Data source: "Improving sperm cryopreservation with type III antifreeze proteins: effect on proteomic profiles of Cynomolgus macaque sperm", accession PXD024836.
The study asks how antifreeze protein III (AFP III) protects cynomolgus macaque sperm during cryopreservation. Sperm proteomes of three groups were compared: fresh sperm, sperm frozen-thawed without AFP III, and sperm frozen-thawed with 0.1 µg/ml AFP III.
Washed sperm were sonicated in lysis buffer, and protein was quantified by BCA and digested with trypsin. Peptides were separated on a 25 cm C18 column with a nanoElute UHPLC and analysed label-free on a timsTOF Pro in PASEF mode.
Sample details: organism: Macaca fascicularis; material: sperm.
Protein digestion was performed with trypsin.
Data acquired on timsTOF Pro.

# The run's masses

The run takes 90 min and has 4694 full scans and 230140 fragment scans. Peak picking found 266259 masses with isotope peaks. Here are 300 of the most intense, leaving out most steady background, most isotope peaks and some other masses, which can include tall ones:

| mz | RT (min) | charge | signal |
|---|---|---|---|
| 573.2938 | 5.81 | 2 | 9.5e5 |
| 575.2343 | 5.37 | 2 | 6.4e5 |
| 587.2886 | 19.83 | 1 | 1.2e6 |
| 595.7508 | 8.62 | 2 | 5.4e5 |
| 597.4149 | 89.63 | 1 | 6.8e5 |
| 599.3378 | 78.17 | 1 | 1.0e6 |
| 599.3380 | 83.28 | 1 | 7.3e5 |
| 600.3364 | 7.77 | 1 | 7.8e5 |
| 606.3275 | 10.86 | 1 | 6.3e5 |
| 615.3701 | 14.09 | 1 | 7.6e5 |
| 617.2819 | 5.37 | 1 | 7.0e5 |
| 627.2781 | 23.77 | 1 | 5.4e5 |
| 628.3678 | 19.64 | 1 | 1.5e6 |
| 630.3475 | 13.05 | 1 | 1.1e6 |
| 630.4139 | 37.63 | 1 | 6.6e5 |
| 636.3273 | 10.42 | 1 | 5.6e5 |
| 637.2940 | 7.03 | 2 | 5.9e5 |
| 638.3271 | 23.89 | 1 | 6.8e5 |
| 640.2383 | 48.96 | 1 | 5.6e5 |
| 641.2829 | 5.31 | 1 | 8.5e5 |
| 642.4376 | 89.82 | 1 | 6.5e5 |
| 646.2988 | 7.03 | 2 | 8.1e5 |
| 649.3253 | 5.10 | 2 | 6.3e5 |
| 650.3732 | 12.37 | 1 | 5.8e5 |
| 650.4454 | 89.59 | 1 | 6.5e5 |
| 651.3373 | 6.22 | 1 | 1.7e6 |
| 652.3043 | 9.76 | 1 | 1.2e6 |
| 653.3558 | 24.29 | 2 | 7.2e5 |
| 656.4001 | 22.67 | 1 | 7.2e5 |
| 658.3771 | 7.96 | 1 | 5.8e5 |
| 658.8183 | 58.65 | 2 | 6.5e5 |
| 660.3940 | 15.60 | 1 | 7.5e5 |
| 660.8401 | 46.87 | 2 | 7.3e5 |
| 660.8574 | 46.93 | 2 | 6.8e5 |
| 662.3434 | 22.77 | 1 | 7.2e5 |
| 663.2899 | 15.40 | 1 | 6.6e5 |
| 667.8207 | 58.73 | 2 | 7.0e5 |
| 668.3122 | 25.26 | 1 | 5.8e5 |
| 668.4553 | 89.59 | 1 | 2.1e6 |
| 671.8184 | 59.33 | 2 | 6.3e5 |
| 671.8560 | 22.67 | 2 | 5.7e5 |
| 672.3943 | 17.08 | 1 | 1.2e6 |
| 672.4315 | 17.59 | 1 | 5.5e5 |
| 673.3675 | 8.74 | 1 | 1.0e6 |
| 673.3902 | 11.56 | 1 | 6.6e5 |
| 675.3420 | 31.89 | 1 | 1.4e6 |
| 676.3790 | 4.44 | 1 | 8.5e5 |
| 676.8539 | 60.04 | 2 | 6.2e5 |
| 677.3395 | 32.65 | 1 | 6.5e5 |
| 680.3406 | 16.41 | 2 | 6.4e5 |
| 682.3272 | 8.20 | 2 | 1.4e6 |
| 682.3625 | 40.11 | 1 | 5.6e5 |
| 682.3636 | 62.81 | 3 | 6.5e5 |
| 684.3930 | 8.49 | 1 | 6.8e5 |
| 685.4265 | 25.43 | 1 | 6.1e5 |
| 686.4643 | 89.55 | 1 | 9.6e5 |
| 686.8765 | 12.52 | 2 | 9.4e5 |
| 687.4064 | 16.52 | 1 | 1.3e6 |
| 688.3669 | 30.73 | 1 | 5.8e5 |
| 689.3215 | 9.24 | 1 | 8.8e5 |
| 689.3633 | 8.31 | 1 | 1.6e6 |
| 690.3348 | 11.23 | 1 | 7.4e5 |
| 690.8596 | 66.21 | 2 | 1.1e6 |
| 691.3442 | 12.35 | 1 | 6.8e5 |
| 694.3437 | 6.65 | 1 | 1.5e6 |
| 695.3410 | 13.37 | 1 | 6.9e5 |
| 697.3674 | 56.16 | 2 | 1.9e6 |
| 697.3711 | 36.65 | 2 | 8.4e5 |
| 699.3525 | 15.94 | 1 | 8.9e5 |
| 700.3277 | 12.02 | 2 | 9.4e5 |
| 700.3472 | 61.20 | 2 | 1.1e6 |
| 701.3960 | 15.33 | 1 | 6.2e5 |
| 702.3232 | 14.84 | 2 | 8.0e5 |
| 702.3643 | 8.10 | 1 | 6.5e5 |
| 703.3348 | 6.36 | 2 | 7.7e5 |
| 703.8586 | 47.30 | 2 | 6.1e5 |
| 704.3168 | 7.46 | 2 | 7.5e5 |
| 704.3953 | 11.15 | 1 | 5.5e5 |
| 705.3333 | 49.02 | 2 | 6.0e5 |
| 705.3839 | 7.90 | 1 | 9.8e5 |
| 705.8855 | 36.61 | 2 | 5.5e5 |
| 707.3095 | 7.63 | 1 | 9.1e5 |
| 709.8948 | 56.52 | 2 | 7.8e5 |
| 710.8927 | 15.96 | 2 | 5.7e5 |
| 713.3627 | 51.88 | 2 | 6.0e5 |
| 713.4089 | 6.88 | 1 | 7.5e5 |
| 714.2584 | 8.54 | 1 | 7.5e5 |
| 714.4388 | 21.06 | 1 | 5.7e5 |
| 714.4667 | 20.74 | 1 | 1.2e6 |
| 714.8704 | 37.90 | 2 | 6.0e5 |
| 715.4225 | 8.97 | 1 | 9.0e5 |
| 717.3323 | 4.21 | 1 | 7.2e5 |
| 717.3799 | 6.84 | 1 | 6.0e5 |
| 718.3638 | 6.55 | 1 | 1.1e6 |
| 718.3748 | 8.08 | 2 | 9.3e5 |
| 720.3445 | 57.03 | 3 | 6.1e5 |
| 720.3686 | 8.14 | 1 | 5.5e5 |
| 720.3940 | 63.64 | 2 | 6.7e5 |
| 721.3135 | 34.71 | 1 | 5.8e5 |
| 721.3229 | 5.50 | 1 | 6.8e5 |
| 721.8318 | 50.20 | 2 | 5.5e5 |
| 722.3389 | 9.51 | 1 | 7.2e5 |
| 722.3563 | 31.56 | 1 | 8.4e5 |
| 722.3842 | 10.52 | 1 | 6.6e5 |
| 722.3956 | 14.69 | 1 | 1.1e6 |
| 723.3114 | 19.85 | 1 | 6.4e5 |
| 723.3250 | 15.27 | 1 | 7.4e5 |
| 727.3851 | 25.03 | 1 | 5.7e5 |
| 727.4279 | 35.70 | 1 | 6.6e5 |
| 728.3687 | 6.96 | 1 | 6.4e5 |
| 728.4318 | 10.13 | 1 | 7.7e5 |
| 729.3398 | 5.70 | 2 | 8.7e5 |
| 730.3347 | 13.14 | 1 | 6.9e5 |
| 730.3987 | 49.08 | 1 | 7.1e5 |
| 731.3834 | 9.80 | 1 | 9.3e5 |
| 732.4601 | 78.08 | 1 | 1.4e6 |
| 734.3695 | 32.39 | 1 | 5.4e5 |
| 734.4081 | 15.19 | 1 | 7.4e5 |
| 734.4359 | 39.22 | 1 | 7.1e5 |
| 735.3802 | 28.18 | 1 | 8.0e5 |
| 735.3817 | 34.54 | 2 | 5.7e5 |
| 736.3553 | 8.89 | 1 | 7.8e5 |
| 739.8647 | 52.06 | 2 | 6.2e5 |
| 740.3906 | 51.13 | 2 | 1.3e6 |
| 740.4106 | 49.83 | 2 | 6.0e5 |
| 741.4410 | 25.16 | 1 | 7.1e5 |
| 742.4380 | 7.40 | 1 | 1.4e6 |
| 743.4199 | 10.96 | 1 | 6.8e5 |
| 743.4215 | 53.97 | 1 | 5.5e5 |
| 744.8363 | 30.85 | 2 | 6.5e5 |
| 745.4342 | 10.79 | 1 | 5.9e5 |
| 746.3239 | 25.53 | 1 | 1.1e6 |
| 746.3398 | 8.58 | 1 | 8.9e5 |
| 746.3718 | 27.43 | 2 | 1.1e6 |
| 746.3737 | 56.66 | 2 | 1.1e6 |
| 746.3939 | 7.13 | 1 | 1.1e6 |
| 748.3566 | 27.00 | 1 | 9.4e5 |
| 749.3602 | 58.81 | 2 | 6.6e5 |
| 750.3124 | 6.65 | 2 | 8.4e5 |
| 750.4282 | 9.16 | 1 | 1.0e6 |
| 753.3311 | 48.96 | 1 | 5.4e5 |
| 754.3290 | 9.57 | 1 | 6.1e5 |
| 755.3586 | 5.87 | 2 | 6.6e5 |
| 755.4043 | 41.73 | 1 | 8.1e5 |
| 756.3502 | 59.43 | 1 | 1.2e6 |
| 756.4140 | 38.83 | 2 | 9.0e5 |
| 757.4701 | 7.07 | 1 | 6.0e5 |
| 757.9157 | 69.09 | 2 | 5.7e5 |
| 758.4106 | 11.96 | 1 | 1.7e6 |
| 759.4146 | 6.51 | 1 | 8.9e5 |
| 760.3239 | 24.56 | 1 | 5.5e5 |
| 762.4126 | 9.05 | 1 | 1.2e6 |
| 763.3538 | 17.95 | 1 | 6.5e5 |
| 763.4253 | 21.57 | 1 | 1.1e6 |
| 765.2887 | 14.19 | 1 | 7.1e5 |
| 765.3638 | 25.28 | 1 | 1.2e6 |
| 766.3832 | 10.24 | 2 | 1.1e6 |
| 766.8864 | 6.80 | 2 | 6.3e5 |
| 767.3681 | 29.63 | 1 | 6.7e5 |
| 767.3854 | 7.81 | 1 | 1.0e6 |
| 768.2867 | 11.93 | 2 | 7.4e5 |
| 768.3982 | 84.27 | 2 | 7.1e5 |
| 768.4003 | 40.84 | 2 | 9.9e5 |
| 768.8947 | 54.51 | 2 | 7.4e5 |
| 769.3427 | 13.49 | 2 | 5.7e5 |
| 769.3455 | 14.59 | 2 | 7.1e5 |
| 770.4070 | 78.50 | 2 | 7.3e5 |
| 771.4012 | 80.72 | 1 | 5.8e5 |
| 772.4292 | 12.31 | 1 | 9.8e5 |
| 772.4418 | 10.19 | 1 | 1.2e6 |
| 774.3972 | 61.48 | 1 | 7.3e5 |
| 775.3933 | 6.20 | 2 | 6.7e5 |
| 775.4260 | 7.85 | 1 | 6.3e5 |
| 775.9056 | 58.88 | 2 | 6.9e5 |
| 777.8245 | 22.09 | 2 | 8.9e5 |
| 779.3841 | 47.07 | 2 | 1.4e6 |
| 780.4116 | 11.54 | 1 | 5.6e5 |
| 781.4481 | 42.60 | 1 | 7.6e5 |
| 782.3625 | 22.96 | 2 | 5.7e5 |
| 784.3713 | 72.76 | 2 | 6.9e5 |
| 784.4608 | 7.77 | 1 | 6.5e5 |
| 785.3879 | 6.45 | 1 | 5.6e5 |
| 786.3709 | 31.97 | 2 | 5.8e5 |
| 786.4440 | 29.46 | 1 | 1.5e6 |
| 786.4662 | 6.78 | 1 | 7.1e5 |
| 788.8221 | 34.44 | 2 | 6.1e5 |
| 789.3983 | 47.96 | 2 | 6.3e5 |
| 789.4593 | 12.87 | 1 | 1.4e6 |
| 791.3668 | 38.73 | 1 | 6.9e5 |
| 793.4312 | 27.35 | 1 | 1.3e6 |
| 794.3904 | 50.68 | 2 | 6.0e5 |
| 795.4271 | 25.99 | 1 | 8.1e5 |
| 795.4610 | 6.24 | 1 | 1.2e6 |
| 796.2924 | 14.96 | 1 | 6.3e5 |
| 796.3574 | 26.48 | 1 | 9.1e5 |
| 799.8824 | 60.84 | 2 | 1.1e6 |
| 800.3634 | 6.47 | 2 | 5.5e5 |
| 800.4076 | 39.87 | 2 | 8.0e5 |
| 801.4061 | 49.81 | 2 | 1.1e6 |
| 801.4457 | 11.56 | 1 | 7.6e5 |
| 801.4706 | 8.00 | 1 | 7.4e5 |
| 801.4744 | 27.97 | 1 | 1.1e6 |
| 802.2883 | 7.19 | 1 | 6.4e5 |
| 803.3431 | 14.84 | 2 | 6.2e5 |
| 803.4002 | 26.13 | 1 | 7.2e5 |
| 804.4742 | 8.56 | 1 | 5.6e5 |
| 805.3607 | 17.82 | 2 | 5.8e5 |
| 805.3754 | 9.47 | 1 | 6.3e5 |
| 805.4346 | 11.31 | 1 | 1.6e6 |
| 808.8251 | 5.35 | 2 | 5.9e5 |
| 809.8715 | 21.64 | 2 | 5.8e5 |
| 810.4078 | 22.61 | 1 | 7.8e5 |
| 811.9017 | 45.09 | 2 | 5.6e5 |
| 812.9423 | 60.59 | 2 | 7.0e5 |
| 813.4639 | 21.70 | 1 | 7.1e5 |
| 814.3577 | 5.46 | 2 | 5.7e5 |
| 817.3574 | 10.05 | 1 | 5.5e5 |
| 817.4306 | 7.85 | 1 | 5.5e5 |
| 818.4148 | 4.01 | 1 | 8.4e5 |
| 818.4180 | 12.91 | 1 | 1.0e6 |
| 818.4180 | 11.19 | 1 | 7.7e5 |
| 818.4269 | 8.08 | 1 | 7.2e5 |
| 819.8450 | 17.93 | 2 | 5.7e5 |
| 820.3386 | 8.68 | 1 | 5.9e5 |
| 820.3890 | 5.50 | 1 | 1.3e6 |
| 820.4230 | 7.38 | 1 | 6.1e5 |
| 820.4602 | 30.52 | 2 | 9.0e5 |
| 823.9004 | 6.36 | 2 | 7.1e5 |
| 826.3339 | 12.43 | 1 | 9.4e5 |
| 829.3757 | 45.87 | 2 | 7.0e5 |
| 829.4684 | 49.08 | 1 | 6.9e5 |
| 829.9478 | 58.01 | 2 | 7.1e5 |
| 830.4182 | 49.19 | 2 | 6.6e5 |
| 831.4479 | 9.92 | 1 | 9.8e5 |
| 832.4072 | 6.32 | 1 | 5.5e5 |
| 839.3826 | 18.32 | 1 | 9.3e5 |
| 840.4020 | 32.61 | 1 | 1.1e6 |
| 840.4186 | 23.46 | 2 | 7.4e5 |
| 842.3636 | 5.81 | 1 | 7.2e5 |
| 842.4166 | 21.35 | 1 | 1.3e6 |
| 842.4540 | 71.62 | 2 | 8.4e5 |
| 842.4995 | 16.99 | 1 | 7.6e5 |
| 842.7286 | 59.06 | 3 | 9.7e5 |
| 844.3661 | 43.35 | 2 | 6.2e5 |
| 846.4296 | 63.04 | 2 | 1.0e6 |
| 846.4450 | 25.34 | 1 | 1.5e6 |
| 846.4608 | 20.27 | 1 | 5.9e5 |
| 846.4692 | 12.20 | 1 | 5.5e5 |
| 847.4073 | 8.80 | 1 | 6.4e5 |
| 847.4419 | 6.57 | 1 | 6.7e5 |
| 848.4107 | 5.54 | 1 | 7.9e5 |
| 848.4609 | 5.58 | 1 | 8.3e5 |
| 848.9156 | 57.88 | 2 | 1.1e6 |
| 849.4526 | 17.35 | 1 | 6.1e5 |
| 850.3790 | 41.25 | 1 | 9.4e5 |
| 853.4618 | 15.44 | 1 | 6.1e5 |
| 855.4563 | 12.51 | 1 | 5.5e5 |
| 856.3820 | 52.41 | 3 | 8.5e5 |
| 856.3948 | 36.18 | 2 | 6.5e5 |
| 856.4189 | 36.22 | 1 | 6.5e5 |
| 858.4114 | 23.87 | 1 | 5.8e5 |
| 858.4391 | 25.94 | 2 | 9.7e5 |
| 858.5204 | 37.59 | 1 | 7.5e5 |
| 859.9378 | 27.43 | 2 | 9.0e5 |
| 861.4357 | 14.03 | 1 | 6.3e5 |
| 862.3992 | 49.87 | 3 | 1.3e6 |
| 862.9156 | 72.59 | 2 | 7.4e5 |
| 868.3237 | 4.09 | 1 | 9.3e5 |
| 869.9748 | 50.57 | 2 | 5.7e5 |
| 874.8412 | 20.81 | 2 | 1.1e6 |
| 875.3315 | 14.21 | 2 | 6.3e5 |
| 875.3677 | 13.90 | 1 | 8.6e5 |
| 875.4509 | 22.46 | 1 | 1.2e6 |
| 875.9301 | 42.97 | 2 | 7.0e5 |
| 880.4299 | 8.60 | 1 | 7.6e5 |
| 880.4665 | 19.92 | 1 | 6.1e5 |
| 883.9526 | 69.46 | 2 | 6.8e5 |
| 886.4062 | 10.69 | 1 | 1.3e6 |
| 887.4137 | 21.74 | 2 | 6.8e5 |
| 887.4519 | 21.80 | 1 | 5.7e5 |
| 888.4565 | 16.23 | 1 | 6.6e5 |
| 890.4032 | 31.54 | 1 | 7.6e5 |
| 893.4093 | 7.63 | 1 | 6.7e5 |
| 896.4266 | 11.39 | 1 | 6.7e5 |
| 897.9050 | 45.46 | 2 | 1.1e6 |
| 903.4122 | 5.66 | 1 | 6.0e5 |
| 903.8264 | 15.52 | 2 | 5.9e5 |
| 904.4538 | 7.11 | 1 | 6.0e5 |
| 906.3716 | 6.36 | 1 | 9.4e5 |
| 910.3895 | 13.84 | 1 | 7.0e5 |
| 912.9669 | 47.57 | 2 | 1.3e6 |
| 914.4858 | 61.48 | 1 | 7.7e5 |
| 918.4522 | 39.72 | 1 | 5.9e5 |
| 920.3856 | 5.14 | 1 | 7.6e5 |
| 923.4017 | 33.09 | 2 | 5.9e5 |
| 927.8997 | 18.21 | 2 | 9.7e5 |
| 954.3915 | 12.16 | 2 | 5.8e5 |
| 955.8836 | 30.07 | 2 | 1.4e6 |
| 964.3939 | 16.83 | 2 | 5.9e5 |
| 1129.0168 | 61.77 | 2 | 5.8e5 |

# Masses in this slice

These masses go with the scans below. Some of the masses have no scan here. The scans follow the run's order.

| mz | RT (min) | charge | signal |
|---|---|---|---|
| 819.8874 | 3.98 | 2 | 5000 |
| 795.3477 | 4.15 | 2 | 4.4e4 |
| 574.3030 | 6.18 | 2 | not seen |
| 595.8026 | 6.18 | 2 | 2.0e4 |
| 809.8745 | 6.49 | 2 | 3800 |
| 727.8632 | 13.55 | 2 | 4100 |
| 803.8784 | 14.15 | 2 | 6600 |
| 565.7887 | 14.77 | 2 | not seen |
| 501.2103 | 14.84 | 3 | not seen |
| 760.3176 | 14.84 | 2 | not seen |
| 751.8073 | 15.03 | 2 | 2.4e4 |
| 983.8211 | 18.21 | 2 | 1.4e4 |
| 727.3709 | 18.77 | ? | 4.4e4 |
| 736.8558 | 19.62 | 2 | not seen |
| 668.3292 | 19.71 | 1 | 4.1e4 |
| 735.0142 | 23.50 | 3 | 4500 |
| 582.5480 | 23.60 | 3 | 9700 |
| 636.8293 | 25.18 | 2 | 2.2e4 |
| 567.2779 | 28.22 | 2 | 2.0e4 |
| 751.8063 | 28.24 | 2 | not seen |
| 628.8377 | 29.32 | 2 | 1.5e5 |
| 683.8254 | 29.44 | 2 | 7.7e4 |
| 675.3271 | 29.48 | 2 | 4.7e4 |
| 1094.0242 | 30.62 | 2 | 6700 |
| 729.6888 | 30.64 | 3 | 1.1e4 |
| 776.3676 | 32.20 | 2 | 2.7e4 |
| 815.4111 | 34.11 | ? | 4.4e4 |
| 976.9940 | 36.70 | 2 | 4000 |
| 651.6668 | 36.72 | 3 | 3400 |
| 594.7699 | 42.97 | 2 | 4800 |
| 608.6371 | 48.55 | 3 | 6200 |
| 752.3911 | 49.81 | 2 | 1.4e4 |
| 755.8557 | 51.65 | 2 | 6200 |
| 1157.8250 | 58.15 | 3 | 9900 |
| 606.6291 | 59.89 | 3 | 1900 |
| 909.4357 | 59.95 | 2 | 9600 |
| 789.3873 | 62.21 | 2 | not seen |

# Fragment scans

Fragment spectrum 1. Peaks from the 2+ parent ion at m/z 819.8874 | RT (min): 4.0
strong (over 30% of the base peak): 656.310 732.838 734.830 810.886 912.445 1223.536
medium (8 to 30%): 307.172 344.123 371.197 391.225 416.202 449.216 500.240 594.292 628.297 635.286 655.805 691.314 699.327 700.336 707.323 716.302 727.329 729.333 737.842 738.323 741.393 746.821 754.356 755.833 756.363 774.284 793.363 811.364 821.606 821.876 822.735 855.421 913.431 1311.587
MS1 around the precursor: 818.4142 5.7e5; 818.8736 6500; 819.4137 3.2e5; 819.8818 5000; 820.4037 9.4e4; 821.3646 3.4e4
Candidates, best first:
- LGSASSSHGNIQESHK, 99%
Assignments:
912.445: y8
734.830: y14²⁺
810.886: prec-H2O²⁺
1223.536: y11
741.393: y6
727.329: b8
500.240: y4
416.202: b5
746.821: b15²⁺
655.805: y12²⁺
811.364: prec-NH3²⁺
738.323: b15-NH3²⁺
691.314: y13²⁺
628.297: y5
855.421: y7
371.197: y3
737.842: b15-H2O²⁺

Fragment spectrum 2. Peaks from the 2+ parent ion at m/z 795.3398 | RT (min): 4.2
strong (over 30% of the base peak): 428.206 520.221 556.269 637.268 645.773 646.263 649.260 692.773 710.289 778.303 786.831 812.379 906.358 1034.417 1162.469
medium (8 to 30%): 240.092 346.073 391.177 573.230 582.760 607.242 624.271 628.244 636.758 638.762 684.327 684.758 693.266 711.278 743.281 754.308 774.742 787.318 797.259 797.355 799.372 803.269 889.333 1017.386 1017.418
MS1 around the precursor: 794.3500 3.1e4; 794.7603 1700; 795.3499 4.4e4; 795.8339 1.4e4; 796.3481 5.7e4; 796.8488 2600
Candidates, best first:
- AVEQQQQEEEDEK, 99%
Assignments:
906.358: y7
786.831: prec-NH3²⁺
1034.417: y8
778.303: y6
710.289: y11²⁺
556.269: b5
645.773: y10²⁺
520.221: y4
812.379: b7
649.260: y5
428.206: b4
1162.469: y9
1017.386: y8-NH3
889.333: y7-NH3
684.327: b6
636.758: y10-H2O²⁺
573.230: y9-NH3²⁺
391.177: y3

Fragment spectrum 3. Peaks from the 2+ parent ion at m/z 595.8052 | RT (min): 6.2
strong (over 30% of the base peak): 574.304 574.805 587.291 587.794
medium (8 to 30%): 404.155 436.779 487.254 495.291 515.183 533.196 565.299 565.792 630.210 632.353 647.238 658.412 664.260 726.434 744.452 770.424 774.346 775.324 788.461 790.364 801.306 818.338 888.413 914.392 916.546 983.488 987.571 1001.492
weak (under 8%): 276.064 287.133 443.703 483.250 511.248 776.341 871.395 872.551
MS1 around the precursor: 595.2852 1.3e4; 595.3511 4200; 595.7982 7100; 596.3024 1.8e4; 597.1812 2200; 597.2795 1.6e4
Candidates, best first:
- C[+57.0215]DKENKILK[+43.0058], 80%
- C[+57.0215]DKENK[+43.0058]ILK, 10%
The fragments leave the site open.
Assignments, assuming the first:
587.794: prec-NH3²⁺ isotope
587.291: prec-NH3²⁺
775.324: b6
647.238: b5
1001.492: b8
533.196: b4
888.413: b7
515.183: b4-H2O
658.412: y5
770.424: y6-NH3
404.155: b3
630.210: b5-NH3
983.488: b8-H2O
276.064: b2
871.395: b7-NH3

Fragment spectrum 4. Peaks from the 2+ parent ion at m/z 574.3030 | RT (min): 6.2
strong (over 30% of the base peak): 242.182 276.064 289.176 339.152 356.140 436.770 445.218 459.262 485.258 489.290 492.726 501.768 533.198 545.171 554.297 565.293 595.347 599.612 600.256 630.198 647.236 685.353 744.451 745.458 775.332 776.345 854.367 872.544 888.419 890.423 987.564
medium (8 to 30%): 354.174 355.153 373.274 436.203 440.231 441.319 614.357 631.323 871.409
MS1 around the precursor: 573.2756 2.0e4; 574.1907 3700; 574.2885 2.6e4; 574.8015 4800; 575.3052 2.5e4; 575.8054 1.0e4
Candidates, best first:
- C[+57.0215]DKENKILK, 99%
Assignments:
533.198: b4
775.332: b6
565.293: prec-H2O²⁺
647.236: b5
888.419: b7
276.064: b2
987.564: y8
872.544: y7
744.451: y6
436.770: y7²⁺
242.182: y2-H2O
630.198: b5-NH3
373.274: y3
436.203: b7-NH3²⁺

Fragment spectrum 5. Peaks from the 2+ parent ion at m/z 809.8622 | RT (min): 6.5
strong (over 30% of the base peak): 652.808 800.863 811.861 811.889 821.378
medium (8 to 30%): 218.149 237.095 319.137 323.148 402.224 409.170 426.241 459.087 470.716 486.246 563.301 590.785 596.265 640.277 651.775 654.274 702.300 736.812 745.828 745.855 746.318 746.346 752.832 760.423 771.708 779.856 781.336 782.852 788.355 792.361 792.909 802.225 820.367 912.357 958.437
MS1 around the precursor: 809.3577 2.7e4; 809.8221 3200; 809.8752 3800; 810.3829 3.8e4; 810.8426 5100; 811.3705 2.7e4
Candidates, best first:
- EWIMTHEEHHAAK, 98%
Assignments:
800.863: prec-H2O²⁺
821.378: y7
736.812: b12²⁺
563.301: y5
470.716: y8-H2O²⁺
218.149: y2
426.241: y4
958.437: y8

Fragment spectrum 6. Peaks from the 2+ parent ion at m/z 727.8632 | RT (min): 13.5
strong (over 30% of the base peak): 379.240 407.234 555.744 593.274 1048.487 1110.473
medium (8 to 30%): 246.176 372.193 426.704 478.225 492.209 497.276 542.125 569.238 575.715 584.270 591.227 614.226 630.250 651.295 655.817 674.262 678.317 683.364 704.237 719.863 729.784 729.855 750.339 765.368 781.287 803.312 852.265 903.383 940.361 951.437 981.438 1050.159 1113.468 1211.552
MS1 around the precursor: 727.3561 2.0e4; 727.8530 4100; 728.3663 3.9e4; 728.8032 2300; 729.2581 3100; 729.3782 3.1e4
Candidates, best first:
- VGIHPTC[+57.0215]SEEVVK, 99%
Assignments:
1048.487: y9
407.234: b4
379.240: a4
593.274: y10²⁺
555.744: b10²⁺
1110.473: b10
981.438: b9
678.317: y12²⁺
246.176: y2
584.270: y10-H2O²⁺
951.437: y8
765.368: b7
426.704: b8²⁺

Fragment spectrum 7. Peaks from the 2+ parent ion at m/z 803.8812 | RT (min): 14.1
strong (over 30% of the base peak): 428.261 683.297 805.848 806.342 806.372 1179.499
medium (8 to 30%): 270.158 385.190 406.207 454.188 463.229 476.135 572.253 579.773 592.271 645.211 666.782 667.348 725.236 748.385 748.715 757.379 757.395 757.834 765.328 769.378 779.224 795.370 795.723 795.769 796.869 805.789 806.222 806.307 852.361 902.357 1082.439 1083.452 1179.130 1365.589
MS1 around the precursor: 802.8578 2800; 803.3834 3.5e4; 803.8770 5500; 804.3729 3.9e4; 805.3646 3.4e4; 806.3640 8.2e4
Candidates, best first:
- KIWPTEC[+57.0215]QTGQMK, 99%
Assignments:
1179.499: y10
683.297: y11²⁺
428.261: b3
795.370: prec-NH3²⁺
852.361: y7
463.229: y4
1082.439: y9
1365.589: y11
592.271: b10-H2O²⁺
406.207: y3

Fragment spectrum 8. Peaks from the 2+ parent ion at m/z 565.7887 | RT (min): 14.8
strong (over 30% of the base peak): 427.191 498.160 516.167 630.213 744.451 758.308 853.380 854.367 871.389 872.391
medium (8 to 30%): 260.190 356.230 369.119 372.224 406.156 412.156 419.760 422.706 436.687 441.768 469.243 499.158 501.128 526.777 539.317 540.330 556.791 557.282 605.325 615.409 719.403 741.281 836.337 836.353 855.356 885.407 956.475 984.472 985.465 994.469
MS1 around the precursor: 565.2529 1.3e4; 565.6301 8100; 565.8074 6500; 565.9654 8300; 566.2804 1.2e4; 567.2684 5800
Relative to scan 4, the neutral mass is about 17.03 Da lighter. Shared peaks include scan 4's y6. Shifted by that mass: scan 4's b4 to 516.167, b5 to 630.213, b6 to 758.308, b7 to 871.389.
Candidates, best first:
- C[+39.9949]DKENKILK, 70%
Assignments:
758.308: b6
516.167: b4
871.389: b7
744.451: y6
853.380: b7-H2O
854.367: b7-NH3
630.213: b5
498.160: b4-H2O
427.191: b7-H2O²⁺
557.282: prec-NH3²⁺
984.472: b8
556.791: prec-H2O²⁺
956.475: a8
260.190: y2
615.409: y5
741.281: b6-NH3
369.119: b3-H2O

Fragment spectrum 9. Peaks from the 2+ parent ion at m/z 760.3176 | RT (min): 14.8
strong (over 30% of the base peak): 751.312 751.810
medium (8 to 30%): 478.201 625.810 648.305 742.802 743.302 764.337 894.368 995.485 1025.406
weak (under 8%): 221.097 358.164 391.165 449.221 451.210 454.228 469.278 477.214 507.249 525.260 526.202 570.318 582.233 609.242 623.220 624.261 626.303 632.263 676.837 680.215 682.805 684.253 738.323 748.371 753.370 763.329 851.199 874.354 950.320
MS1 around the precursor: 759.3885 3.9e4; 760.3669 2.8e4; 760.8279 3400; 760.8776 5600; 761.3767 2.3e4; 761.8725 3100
Candidates, best first:
- QQTHMMDVMQDR, 90%
Assignments:
751.312: prec-H2O²⁺
648.305: y5
894.368: y7
1025.406: y8
478.201: b4-NH3
763.329: y6
477.214: b4-H2O
609.242: b5-NH3
632.263: y10²⁺
358.164: b3

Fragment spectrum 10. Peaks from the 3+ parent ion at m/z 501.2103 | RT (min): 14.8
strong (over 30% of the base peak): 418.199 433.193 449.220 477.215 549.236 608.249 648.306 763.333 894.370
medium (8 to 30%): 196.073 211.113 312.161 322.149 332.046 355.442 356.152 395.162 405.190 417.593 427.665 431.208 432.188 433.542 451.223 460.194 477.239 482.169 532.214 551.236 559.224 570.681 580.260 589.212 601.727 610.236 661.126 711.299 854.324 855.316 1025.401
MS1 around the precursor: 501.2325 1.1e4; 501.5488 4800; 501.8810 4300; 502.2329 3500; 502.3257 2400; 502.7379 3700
Compared with scan 9, the neutral mass is about 18.01 Da lighter. Recurring here: scan 9's y5, y6, y7 and y8.
Candidates, best first:
- QQT[-18.0106]HMMDVMQDR, 85%
Assignments:
763.333: y6
648.306: y5
549.236: y4
894.370: y7
477.215: b4
608.249: b5
418.199: y3
449.220: a4
322.149: b3-H2O
427.665: b7²⁺
1025.401: y8
532.214: y4-NH3
312.161: a3
580.260: a5
460.194: b4-NH3
854.324: b7

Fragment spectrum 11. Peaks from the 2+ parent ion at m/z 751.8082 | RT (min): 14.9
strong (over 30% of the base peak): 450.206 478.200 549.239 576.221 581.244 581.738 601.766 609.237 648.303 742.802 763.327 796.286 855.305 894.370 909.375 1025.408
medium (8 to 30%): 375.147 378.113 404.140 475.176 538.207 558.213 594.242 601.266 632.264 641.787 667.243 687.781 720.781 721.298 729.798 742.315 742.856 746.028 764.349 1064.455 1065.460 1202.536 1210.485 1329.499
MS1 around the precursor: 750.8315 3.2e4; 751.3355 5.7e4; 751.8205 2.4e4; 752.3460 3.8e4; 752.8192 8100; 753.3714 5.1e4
Relative to scan 9, this peptide measures about 17.02 Da lighter. Recurring here: scan 9's y5, y6, y7, y8 and y10²⁺.
Candidates, best first:
- QQ[-17.0265]THMMDVMQDR, 60%
- Q[-17.0265]QTHMMDVMQDR, 15%
The fragments leave the site open.
Assignments, assuming the first:
1025.408: y8
478.200: b4
894.370: y7
549.239: y4
855.305: b7
763.327: y6
648.303: y5
742.802: prec-H2O²⁺
581.738: y9²⁺
450.206: a4
581.244: a5
609.237: b5
687.781: y11²⁺
378.113: int MMD
632.264: y10²⁺

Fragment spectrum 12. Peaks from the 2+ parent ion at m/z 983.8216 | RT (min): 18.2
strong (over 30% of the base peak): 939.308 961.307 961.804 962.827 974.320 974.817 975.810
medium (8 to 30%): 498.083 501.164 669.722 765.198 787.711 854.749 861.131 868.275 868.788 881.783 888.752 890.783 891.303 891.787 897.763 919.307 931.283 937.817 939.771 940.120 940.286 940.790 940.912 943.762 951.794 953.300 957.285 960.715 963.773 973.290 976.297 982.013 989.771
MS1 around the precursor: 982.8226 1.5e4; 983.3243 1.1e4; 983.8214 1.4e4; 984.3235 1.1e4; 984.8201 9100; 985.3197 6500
Candidates, best first: none found

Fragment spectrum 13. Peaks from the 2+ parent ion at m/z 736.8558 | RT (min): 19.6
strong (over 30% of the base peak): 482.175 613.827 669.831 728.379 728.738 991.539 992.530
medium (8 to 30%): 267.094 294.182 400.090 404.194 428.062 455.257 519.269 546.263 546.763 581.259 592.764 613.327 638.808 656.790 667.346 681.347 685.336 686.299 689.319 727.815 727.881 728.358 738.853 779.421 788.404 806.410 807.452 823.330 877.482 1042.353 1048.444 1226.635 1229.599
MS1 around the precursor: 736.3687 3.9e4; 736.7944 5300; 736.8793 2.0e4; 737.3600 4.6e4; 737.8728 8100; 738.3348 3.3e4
Candidates, best first:
- SC[+57.0215]PHPSEILGTFK, 55%
Assignments:
991.539: y9
482.175: b4
294.182: y2
613.327: y11²⁺
807.452: y7
581.259: b11-H2O²⁺
728.358: prec-NH3²⁺

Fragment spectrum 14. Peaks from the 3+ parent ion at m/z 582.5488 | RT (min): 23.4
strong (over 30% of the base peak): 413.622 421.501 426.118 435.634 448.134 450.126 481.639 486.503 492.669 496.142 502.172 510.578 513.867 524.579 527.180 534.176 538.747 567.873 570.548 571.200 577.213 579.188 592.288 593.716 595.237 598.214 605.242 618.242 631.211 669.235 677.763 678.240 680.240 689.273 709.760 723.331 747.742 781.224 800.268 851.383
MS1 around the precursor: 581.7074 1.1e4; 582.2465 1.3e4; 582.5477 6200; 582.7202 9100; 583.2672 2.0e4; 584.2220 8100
Candidates, best first: not identified

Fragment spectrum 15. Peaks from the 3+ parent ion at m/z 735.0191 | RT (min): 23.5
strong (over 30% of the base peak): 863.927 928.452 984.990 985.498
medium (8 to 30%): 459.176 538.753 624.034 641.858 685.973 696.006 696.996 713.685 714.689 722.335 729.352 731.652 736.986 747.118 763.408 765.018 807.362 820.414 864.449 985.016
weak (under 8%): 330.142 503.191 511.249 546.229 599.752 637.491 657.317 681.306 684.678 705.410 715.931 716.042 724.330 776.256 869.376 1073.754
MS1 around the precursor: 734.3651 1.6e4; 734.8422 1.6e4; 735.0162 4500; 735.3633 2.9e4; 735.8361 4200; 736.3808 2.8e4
Candidates, best first:
- SM[+15.9949]LESDNQRPQEVQGDLLK, 90%
Assignments:
985.498: y17²⁺ isotope
984.990: y17²⁺
928.452: y16²⁺
863.927: y15²⁺
729.352: prec-NH3³⁺
641.858: y11²⁺
820.414: y14²⁺
713.685: prec-CH4SO³⁺
330.142: b3-H2O
776.256: b7-NH3

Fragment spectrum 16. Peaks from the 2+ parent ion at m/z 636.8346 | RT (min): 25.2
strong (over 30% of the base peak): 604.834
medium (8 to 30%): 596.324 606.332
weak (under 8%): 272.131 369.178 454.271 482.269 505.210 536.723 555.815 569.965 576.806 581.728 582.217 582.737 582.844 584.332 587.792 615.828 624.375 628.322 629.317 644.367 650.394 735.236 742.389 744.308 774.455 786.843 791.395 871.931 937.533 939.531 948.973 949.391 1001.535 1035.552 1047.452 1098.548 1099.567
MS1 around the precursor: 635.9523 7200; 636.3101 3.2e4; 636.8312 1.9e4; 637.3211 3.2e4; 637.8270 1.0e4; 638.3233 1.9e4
Candidates, best first:
- RDPIM[+15.9949]ILQDR, 99%
Assignments:
604.834: prec-CH4SO²⁺
628.322: prec-NH3²⁺
937.533: y8-CH4SO
644.367: y5
629.317: b5
1001.535: y8
454.271: a4
482.269: b4
1098.548: b9
272.131: b2
369.178: b3
742.389: b6
791.395: y6
1099.567: y9-NH3

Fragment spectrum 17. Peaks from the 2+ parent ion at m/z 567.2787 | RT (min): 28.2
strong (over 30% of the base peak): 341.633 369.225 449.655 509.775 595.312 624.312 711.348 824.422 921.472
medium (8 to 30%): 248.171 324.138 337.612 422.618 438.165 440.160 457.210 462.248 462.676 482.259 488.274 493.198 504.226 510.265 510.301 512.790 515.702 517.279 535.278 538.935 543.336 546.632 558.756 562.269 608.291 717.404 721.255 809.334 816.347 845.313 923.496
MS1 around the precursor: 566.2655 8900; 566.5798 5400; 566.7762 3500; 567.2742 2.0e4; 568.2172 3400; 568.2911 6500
Candidates, best first:
- DPPLSPHTNR, 99%
Assignments:
921.472: y8
624.312: y5
509.775: y9²⁺
711.348: y6
824.422: y7
510.265: b5
482.259: a5

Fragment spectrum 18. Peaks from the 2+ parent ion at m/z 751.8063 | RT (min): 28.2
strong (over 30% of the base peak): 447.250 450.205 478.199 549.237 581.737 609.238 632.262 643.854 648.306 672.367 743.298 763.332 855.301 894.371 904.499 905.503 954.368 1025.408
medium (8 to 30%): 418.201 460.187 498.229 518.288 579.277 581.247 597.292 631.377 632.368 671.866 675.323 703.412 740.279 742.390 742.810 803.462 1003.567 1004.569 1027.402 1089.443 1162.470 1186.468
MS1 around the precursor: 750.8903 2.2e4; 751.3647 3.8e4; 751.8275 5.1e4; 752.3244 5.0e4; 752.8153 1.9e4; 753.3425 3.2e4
Relative to scan 9, the neutral mass is about 17.02 Da lighter. The peaks in common include that scan's y5, y6, y7, y8 and y10²⁺.
Candidates, best first:
- [-17.0265]-QQTHMMDVMQDR, 99%
Assignments:
894.371: y7
478.199: b4
1025.408: y8
648.306: y5
763.332: y6
743.298: prec-NH3²⁺
450.205: a4
581.737: y9²⁺
609.238: b5
855.301: b7
549.237: y4
632.262: y10²⁺
954.368: b8
740.279: b6
581.247: a5
1162.470: y9
418.201: y3
460.187: b4-H2O

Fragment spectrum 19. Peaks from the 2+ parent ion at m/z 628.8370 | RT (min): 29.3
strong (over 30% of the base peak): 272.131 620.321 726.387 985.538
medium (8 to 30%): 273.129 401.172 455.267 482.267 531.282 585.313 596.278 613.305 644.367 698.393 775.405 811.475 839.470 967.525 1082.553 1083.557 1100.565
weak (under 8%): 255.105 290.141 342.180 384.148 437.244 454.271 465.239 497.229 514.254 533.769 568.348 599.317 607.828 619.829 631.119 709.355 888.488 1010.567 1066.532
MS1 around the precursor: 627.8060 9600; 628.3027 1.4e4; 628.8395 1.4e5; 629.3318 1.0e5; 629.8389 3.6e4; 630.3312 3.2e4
Against scan 16, this peptide measures about 16.00 Da lighter. Recurring here: that scan's b2, b4 and y5. Shifted by that mass: that scan's b6 to 726.387, b9 to 1082.553, y6 to 775.405, y8 to 985.538.
Candidates, best first:
- RDPIMILQDR, 99%
Assignments:
985.538: y8
620.321: prec-NH3²⁺
272.131: b2
726.387: b6
613.305: b5
775.405: y6
1083.557: b9 isotope
1082.553: b9
1100.565: y9
839.470: b7
644.367: y5
698.393: a6
531.282: y4
967.525: b8
482.267: b4
811.475: a7
596.278: b5-NH3
401.172: y3-NH3
585.313: a5
455.267: int PIMI
888.488: y7
454.271: a4
619.829: prec-H2O²⁺
255.105: b2-NH3
342.180: int PIM
514.254: y4-NH3
709.355: b6-NH3
465.239: b4-NH3
568.348: int PIMIL
290.141: y2

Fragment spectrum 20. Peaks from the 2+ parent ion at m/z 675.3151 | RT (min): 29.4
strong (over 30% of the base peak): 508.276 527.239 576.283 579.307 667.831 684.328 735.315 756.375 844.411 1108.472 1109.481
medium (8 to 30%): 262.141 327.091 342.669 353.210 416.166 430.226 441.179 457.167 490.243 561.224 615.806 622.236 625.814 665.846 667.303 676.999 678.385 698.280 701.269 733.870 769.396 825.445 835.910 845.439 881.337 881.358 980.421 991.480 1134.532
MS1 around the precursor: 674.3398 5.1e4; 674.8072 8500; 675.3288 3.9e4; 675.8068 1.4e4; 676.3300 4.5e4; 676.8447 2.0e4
Candidates, best first:
- AGLQVYN[-17.0265]QC[+57.0215]WK, 20%
- AGLQVYNQ[-17.0265]C[+57.0215]WK, 15%
The fragments leave the site open.
Assignments, assuming the first:
1109.481: y8 isotope
1108.472: y8
980.421: y7
441.179: y6²⁺
701.269: y5-NH3
881.358: y6

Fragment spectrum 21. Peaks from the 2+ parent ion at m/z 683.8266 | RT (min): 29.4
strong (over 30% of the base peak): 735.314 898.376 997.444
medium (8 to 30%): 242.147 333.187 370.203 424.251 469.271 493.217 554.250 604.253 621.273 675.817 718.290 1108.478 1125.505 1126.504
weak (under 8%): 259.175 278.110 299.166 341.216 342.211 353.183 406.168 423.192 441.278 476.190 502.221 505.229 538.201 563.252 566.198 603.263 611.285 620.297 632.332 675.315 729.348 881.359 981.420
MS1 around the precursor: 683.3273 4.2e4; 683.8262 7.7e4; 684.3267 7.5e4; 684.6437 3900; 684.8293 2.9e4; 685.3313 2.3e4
Candidates, best first:
- AGLQVYNQC[+57.0215]WK, 99%
Assignments:
898.376: y6
997.444: y7
735.314: y5
493.217: y3
370.203: b4
621.273: y4
1126.504: y8 isotope
1125.505: y8
604.253: y4-NH3
469.271: b5
1108.478: y8-NH3
242.147: b3
333.187: y2
718.290: y5-NH3
563.252: y8²⁺
441.278: a5
299.166: int GLQ
611.285: y9-NH3²⁺
406.168: int YNQ
603.263: y4-H2O
675.315: prec-NH3²⁺
341.216: int LQV
566.198: int YNQC[+57.0215]
632.332: b6
476.190: y3-NH3
342.211: a4
729.348: b7-NH3
278.110: int YN

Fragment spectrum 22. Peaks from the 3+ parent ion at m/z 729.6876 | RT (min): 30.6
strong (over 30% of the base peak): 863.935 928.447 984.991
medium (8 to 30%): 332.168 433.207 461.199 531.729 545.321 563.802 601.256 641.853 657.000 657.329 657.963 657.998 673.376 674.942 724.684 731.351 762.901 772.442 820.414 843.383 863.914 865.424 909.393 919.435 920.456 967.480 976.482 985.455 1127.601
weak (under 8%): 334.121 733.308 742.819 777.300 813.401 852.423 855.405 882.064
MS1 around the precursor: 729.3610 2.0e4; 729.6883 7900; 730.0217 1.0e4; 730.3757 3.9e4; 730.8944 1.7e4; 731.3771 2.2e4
Relative to scan 15, this peptide measures about 15.99 Da lighter. The peaks in common include scan 15's y11²⁺, y14²⁺, y15²⁺, y16²⁺ and y17²⁺.
Candidates, best first:
- SMLESDNQRPQEVQGDLLK, 99%
Assignments:
984.991: y17²⁺
928.447: y16²⁺
863.935: y15²⁺
461.199: b4
641.853: y11²⁺
976.482: y17-NH3²⁺
545.321: y5
919.435: y16-H2O²⁺
762.901: y13²⁺
820.414: y14²⁺
673.376: y6
563.802: y10²⁺
772.442: y7
433.207: a4
657.000: y17³⁺
855.405: y15-NH3²⁺
777.300: b7

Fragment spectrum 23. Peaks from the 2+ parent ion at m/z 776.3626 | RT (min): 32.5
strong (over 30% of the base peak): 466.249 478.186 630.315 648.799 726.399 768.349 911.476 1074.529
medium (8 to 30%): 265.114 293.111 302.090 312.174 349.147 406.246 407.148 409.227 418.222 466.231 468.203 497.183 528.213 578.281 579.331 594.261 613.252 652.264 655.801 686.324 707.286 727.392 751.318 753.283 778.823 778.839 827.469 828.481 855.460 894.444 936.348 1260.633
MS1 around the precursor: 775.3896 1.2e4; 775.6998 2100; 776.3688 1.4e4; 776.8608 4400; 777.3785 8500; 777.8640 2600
Candidates, best first:
- YENAYGQFIGPHR, 99%
Assignments:
478.186: b4
911.476: y8
466.249: y4
630.315: y11²⁺
726.399: y6
1074.529: y9
409.227: y3
579.331: y5
312.174: y2
894.444: y8-NH3
265.114: a2
293.111: b2
349.147: int NAY
407.148: b3
686.324: y12-NH3²⁺

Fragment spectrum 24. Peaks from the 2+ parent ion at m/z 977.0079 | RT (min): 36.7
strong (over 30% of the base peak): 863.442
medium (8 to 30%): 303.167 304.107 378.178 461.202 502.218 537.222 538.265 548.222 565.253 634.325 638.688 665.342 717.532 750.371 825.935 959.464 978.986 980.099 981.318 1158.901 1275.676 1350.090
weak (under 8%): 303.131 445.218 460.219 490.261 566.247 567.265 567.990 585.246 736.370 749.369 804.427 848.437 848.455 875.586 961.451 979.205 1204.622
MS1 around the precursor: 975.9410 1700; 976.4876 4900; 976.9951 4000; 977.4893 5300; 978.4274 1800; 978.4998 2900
Candidates, best first:
- STNYVIAVEIPTHQPQR, 99%
Assignments:
863.442: y7
825.935: b15²⁺
665.342: y5
548.222: b5-NH3
959.464: b9-H2O
565.253: b5
1275.676: y11
490.261: int NYVI
303.131: b3
1204.622: y10
749.369: b7
848.455: b8

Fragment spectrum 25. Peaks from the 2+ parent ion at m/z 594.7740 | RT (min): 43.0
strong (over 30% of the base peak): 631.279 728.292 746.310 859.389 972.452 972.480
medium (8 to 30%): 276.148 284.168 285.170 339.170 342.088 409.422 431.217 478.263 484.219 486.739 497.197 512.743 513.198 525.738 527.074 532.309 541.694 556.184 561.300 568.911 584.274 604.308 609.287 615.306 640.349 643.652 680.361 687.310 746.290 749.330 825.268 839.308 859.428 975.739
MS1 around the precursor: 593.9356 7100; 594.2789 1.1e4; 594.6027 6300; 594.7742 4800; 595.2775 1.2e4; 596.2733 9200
Candidates, best first:
- SEILDEMSHK, 99%
Assignments:
859.389: y7
746.310: y6
728.292: y6-H2O
972.480: y8
631.279: y5
486.739: y8²⁺
687.310: b6
284.168: y2

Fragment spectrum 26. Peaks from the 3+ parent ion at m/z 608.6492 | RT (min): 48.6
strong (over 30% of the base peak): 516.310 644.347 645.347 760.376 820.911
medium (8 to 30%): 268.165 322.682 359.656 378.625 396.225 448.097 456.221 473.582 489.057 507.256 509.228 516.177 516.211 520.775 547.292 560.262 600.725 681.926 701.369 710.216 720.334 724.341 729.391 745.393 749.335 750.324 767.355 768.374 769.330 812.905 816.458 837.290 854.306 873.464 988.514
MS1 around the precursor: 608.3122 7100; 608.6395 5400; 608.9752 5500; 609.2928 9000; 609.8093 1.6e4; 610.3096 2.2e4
Candidates, best first:
- ALPAVQQENLDEDLIR, 90%
Assignments:
760.376: y6
645.347: y5
516.310: y4
268.165: int PAV
873.464: y7
396.225: int PAVQ

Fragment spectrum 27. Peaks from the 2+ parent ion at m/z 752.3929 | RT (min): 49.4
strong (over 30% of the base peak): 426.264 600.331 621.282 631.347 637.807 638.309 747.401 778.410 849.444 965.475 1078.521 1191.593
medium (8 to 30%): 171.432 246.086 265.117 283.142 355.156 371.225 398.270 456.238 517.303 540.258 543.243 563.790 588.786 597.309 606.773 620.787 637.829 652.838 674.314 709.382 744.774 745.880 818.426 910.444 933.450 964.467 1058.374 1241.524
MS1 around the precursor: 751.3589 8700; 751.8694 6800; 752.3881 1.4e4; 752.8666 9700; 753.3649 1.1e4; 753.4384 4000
Candidates, best first:
- AQIINDAFNLASAR, 99%
Assignments:
1078.521: y10
638.309: b6-NH3
1191.593: y11
426.264: b4
778.410: y7
849.444: y8
631.347: y6
964.467: y9
517.303: y5
398.270: a4
456.238: int IIND
652.838: y12²⁺

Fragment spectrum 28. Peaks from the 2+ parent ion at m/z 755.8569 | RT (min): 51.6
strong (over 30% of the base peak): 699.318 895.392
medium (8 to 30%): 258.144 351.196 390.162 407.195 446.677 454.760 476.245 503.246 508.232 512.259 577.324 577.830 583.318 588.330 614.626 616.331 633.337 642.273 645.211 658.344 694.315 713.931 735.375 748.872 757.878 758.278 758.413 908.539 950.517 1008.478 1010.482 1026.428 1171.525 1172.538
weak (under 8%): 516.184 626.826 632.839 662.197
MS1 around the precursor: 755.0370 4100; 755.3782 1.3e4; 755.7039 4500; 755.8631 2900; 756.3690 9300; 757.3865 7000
Candidates, best first:
- LPEYLSNWTMEK, 99%
Assignments:
699.318: y11²⁺
895.392: y7
1008.478: y8
503.246: b4
694.315: y5
616.331: b5
1172.538: y9 isotope
508.232: y4
642.273: y10-NH3²⁺
390.162: y3-NH3
1171.525: y9
258.144: y2-H2O
407.195: y3

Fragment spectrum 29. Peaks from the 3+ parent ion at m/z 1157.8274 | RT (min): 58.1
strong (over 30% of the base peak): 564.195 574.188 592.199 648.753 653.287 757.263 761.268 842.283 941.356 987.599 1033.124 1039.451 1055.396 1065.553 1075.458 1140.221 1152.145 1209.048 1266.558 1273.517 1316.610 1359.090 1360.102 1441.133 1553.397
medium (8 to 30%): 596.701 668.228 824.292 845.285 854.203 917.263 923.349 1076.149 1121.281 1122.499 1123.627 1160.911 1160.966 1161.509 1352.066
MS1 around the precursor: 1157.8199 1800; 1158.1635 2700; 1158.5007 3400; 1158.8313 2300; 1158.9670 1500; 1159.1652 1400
Candidates, best first:
- SC[+57.0215]ESQYSVNPELATMSYFHPSEGVSDTSFSK, 60%
Assignments:
842.283: b7
1055.396: b9
1209.048: y22²⁺
592.199: b5
574.188: b5-H2O
941.356: b8
1152.145: prec-NH3³⁺
1039.451: y19²⁺
1359.090: y25²⁺
923.349: b8-H2O
824.292: b7-H2O

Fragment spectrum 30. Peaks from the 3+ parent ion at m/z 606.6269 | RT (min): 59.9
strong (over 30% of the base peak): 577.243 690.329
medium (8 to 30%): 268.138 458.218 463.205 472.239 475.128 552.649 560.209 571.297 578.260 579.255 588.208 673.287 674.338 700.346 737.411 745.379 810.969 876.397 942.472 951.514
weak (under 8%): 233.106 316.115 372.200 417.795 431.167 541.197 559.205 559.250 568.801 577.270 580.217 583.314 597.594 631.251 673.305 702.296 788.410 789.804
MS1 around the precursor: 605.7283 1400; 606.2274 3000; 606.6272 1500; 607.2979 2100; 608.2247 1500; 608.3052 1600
Candidates, best first:
- LTQEVLEEWLNC[+57.0215]QR, 90%
Assignments:
577.243: y4
690.329: y5
472.239: b4
876.397: y6
463.205: y3
571.297: b5
942.472: b8
458.218: int TQEV
673.305: y5-NH3

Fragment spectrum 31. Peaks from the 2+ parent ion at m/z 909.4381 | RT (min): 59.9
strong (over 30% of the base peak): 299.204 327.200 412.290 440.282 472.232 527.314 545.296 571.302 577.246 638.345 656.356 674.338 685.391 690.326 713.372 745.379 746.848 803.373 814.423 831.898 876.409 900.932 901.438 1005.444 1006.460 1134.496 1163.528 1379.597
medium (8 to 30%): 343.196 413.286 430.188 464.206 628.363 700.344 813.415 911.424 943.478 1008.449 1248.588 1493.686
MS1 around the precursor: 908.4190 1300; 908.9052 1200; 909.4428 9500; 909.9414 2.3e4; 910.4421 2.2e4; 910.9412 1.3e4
Same neutral mass as scan 30, in a different charge state and at about the same time. The peaks in common include scan 30's b4, b5, y4, y5 and y6.
Candidates, best first:
- LTQEVLEEWLNC[+57.0215]QR, 99%
Assignments:
571.302: b5
876.409: y6
577.246: y4
901.438: prec-NH3²⁺ isotope
690.326: y5
900.932: prec-NH3²⁺
472.232: b4
1134.496: y8
1005.444: y7
813.415: b7
343.196: b3
Probable second peptide in the scan: GVGIISEGTEMAEEVAAR/2 at m/z 909.94, with b4 327.200, b5 440.282, b6 527.314, y5 545.296, b7 656.356, y6 674.338, b8 713.372, y7 745.379, b9 814.423, y11 1163.528, y13 1379.597

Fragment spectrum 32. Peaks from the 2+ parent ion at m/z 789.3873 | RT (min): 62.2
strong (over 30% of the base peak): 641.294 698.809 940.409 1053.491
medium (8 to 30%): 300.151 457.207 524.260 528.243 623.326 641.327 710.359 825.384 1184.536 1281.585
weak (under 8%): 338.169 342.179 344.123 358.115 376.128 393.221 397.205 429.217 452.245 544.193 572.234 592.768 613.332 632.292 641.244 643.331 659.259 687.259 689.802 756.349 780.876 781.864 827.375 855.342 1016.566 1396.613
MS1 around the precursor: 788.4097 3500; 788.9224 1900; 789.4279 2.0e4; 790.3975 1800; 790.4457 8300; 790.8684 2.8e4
Candidates, best first:
- C[+57.0215]NTWPVAISMLASK, 60%
Assignments:
1016.566: y10
376.128: b3
641.244: b5-H2O
544.193: b4-H2O
780.876: prec-NH3²⁺
358.115: b3-H2O
659.259: b5

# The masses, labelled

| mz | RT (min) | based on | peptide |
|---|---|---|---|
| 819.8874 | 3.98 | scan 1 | LGSASSSHGNIQESHK |
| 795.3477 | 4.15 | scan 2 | AVEQQQQEEEDEK |
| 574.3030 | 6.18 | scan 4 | C[+57.0215]DKENKILK |
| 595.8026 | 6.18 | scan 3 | C[+57.0215]DKENKILK[+43.0058] (site uncertain) |
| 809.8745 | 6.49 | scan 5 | EWIMTHEEHHAAK |
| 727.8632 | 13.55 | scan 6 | VGIHPTC[+57.0215]SEEVVK |
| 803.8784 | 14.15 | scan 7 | KIWPTEC[+57.0215]QTGQMK |
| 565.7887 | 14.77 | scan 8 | C[+39.9949]DKENKILK (uncertain) |
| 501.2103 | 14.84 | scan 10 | QQT[-18.0106]HMMDVMQDR |
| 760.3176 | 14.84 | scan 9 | QQTHMMDVMQDR |
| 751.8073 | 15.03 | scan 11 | QQ[-17.0265]THMMDVMQDR (uncertain) |
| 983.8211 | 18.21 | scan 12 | unlabelled |
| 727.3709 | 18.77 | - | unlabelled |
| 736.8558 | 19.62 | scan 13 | SC[+57.0215]PHPSEILGTFK (uncertain) |
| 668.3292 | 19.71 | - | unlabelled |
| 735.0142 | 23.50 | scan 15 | SM[+15.9949]LESDNQRPQEVQGDLLK |
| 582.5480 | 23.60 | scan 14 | unlabelled |
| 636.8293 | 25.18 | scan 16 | RDPIM[+15.9949]ILQDR |
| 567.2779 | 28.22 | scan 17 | DPPLSPHTNR |
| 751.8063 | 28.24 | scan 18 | [-17.0265]-QQTHMMDVMQDR |
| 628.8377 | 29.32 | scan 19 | RDPIMILQDR |
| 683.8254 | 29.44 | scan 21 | AGLQVYNQC[+57.0215]WK |
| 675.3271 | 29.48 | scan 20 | AGLQVYN[-17.0265]QC[+57.0215]WK (only a guess) |
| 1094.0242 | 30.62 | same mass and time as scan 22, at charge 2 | SMLESDNQRPQEVQGDLLK |
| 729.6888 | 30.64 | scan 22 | SMLESDNQRPQEVQGDLLK |
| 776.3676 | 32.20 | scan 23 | YENAYGQFIGPHR |
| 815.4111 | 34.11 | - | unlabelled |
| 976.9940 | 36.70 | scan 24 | STNYVIAVEIPTHQPQR |
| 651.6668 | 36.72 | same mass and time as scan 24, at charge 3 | STNYVIAVEIPTHQPQR |
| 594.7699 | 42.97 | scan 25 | SEILDEMSHK |
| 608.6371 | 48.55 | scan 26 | ALPAVQQENLDEDLIR |
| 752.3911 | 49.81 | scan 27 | AQIINDAFNLASAR |
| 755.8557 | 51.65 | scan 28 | LPEYLSNWTMEK |
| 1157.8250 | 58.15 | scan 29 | SC[+57.0215]ESQYSVNPELATMSYFHPSEGVSDTSFSK (uncertain) |
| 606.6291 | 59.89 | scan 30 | LTQEVLEEWLNC[+57.0215]QR |
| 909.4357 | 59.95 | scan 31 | LTQEVLEEWLNC[+57.0215]QR |
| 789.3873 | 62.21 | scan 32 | C[+57.0215]NTWPVAISMLASK (uncertain) |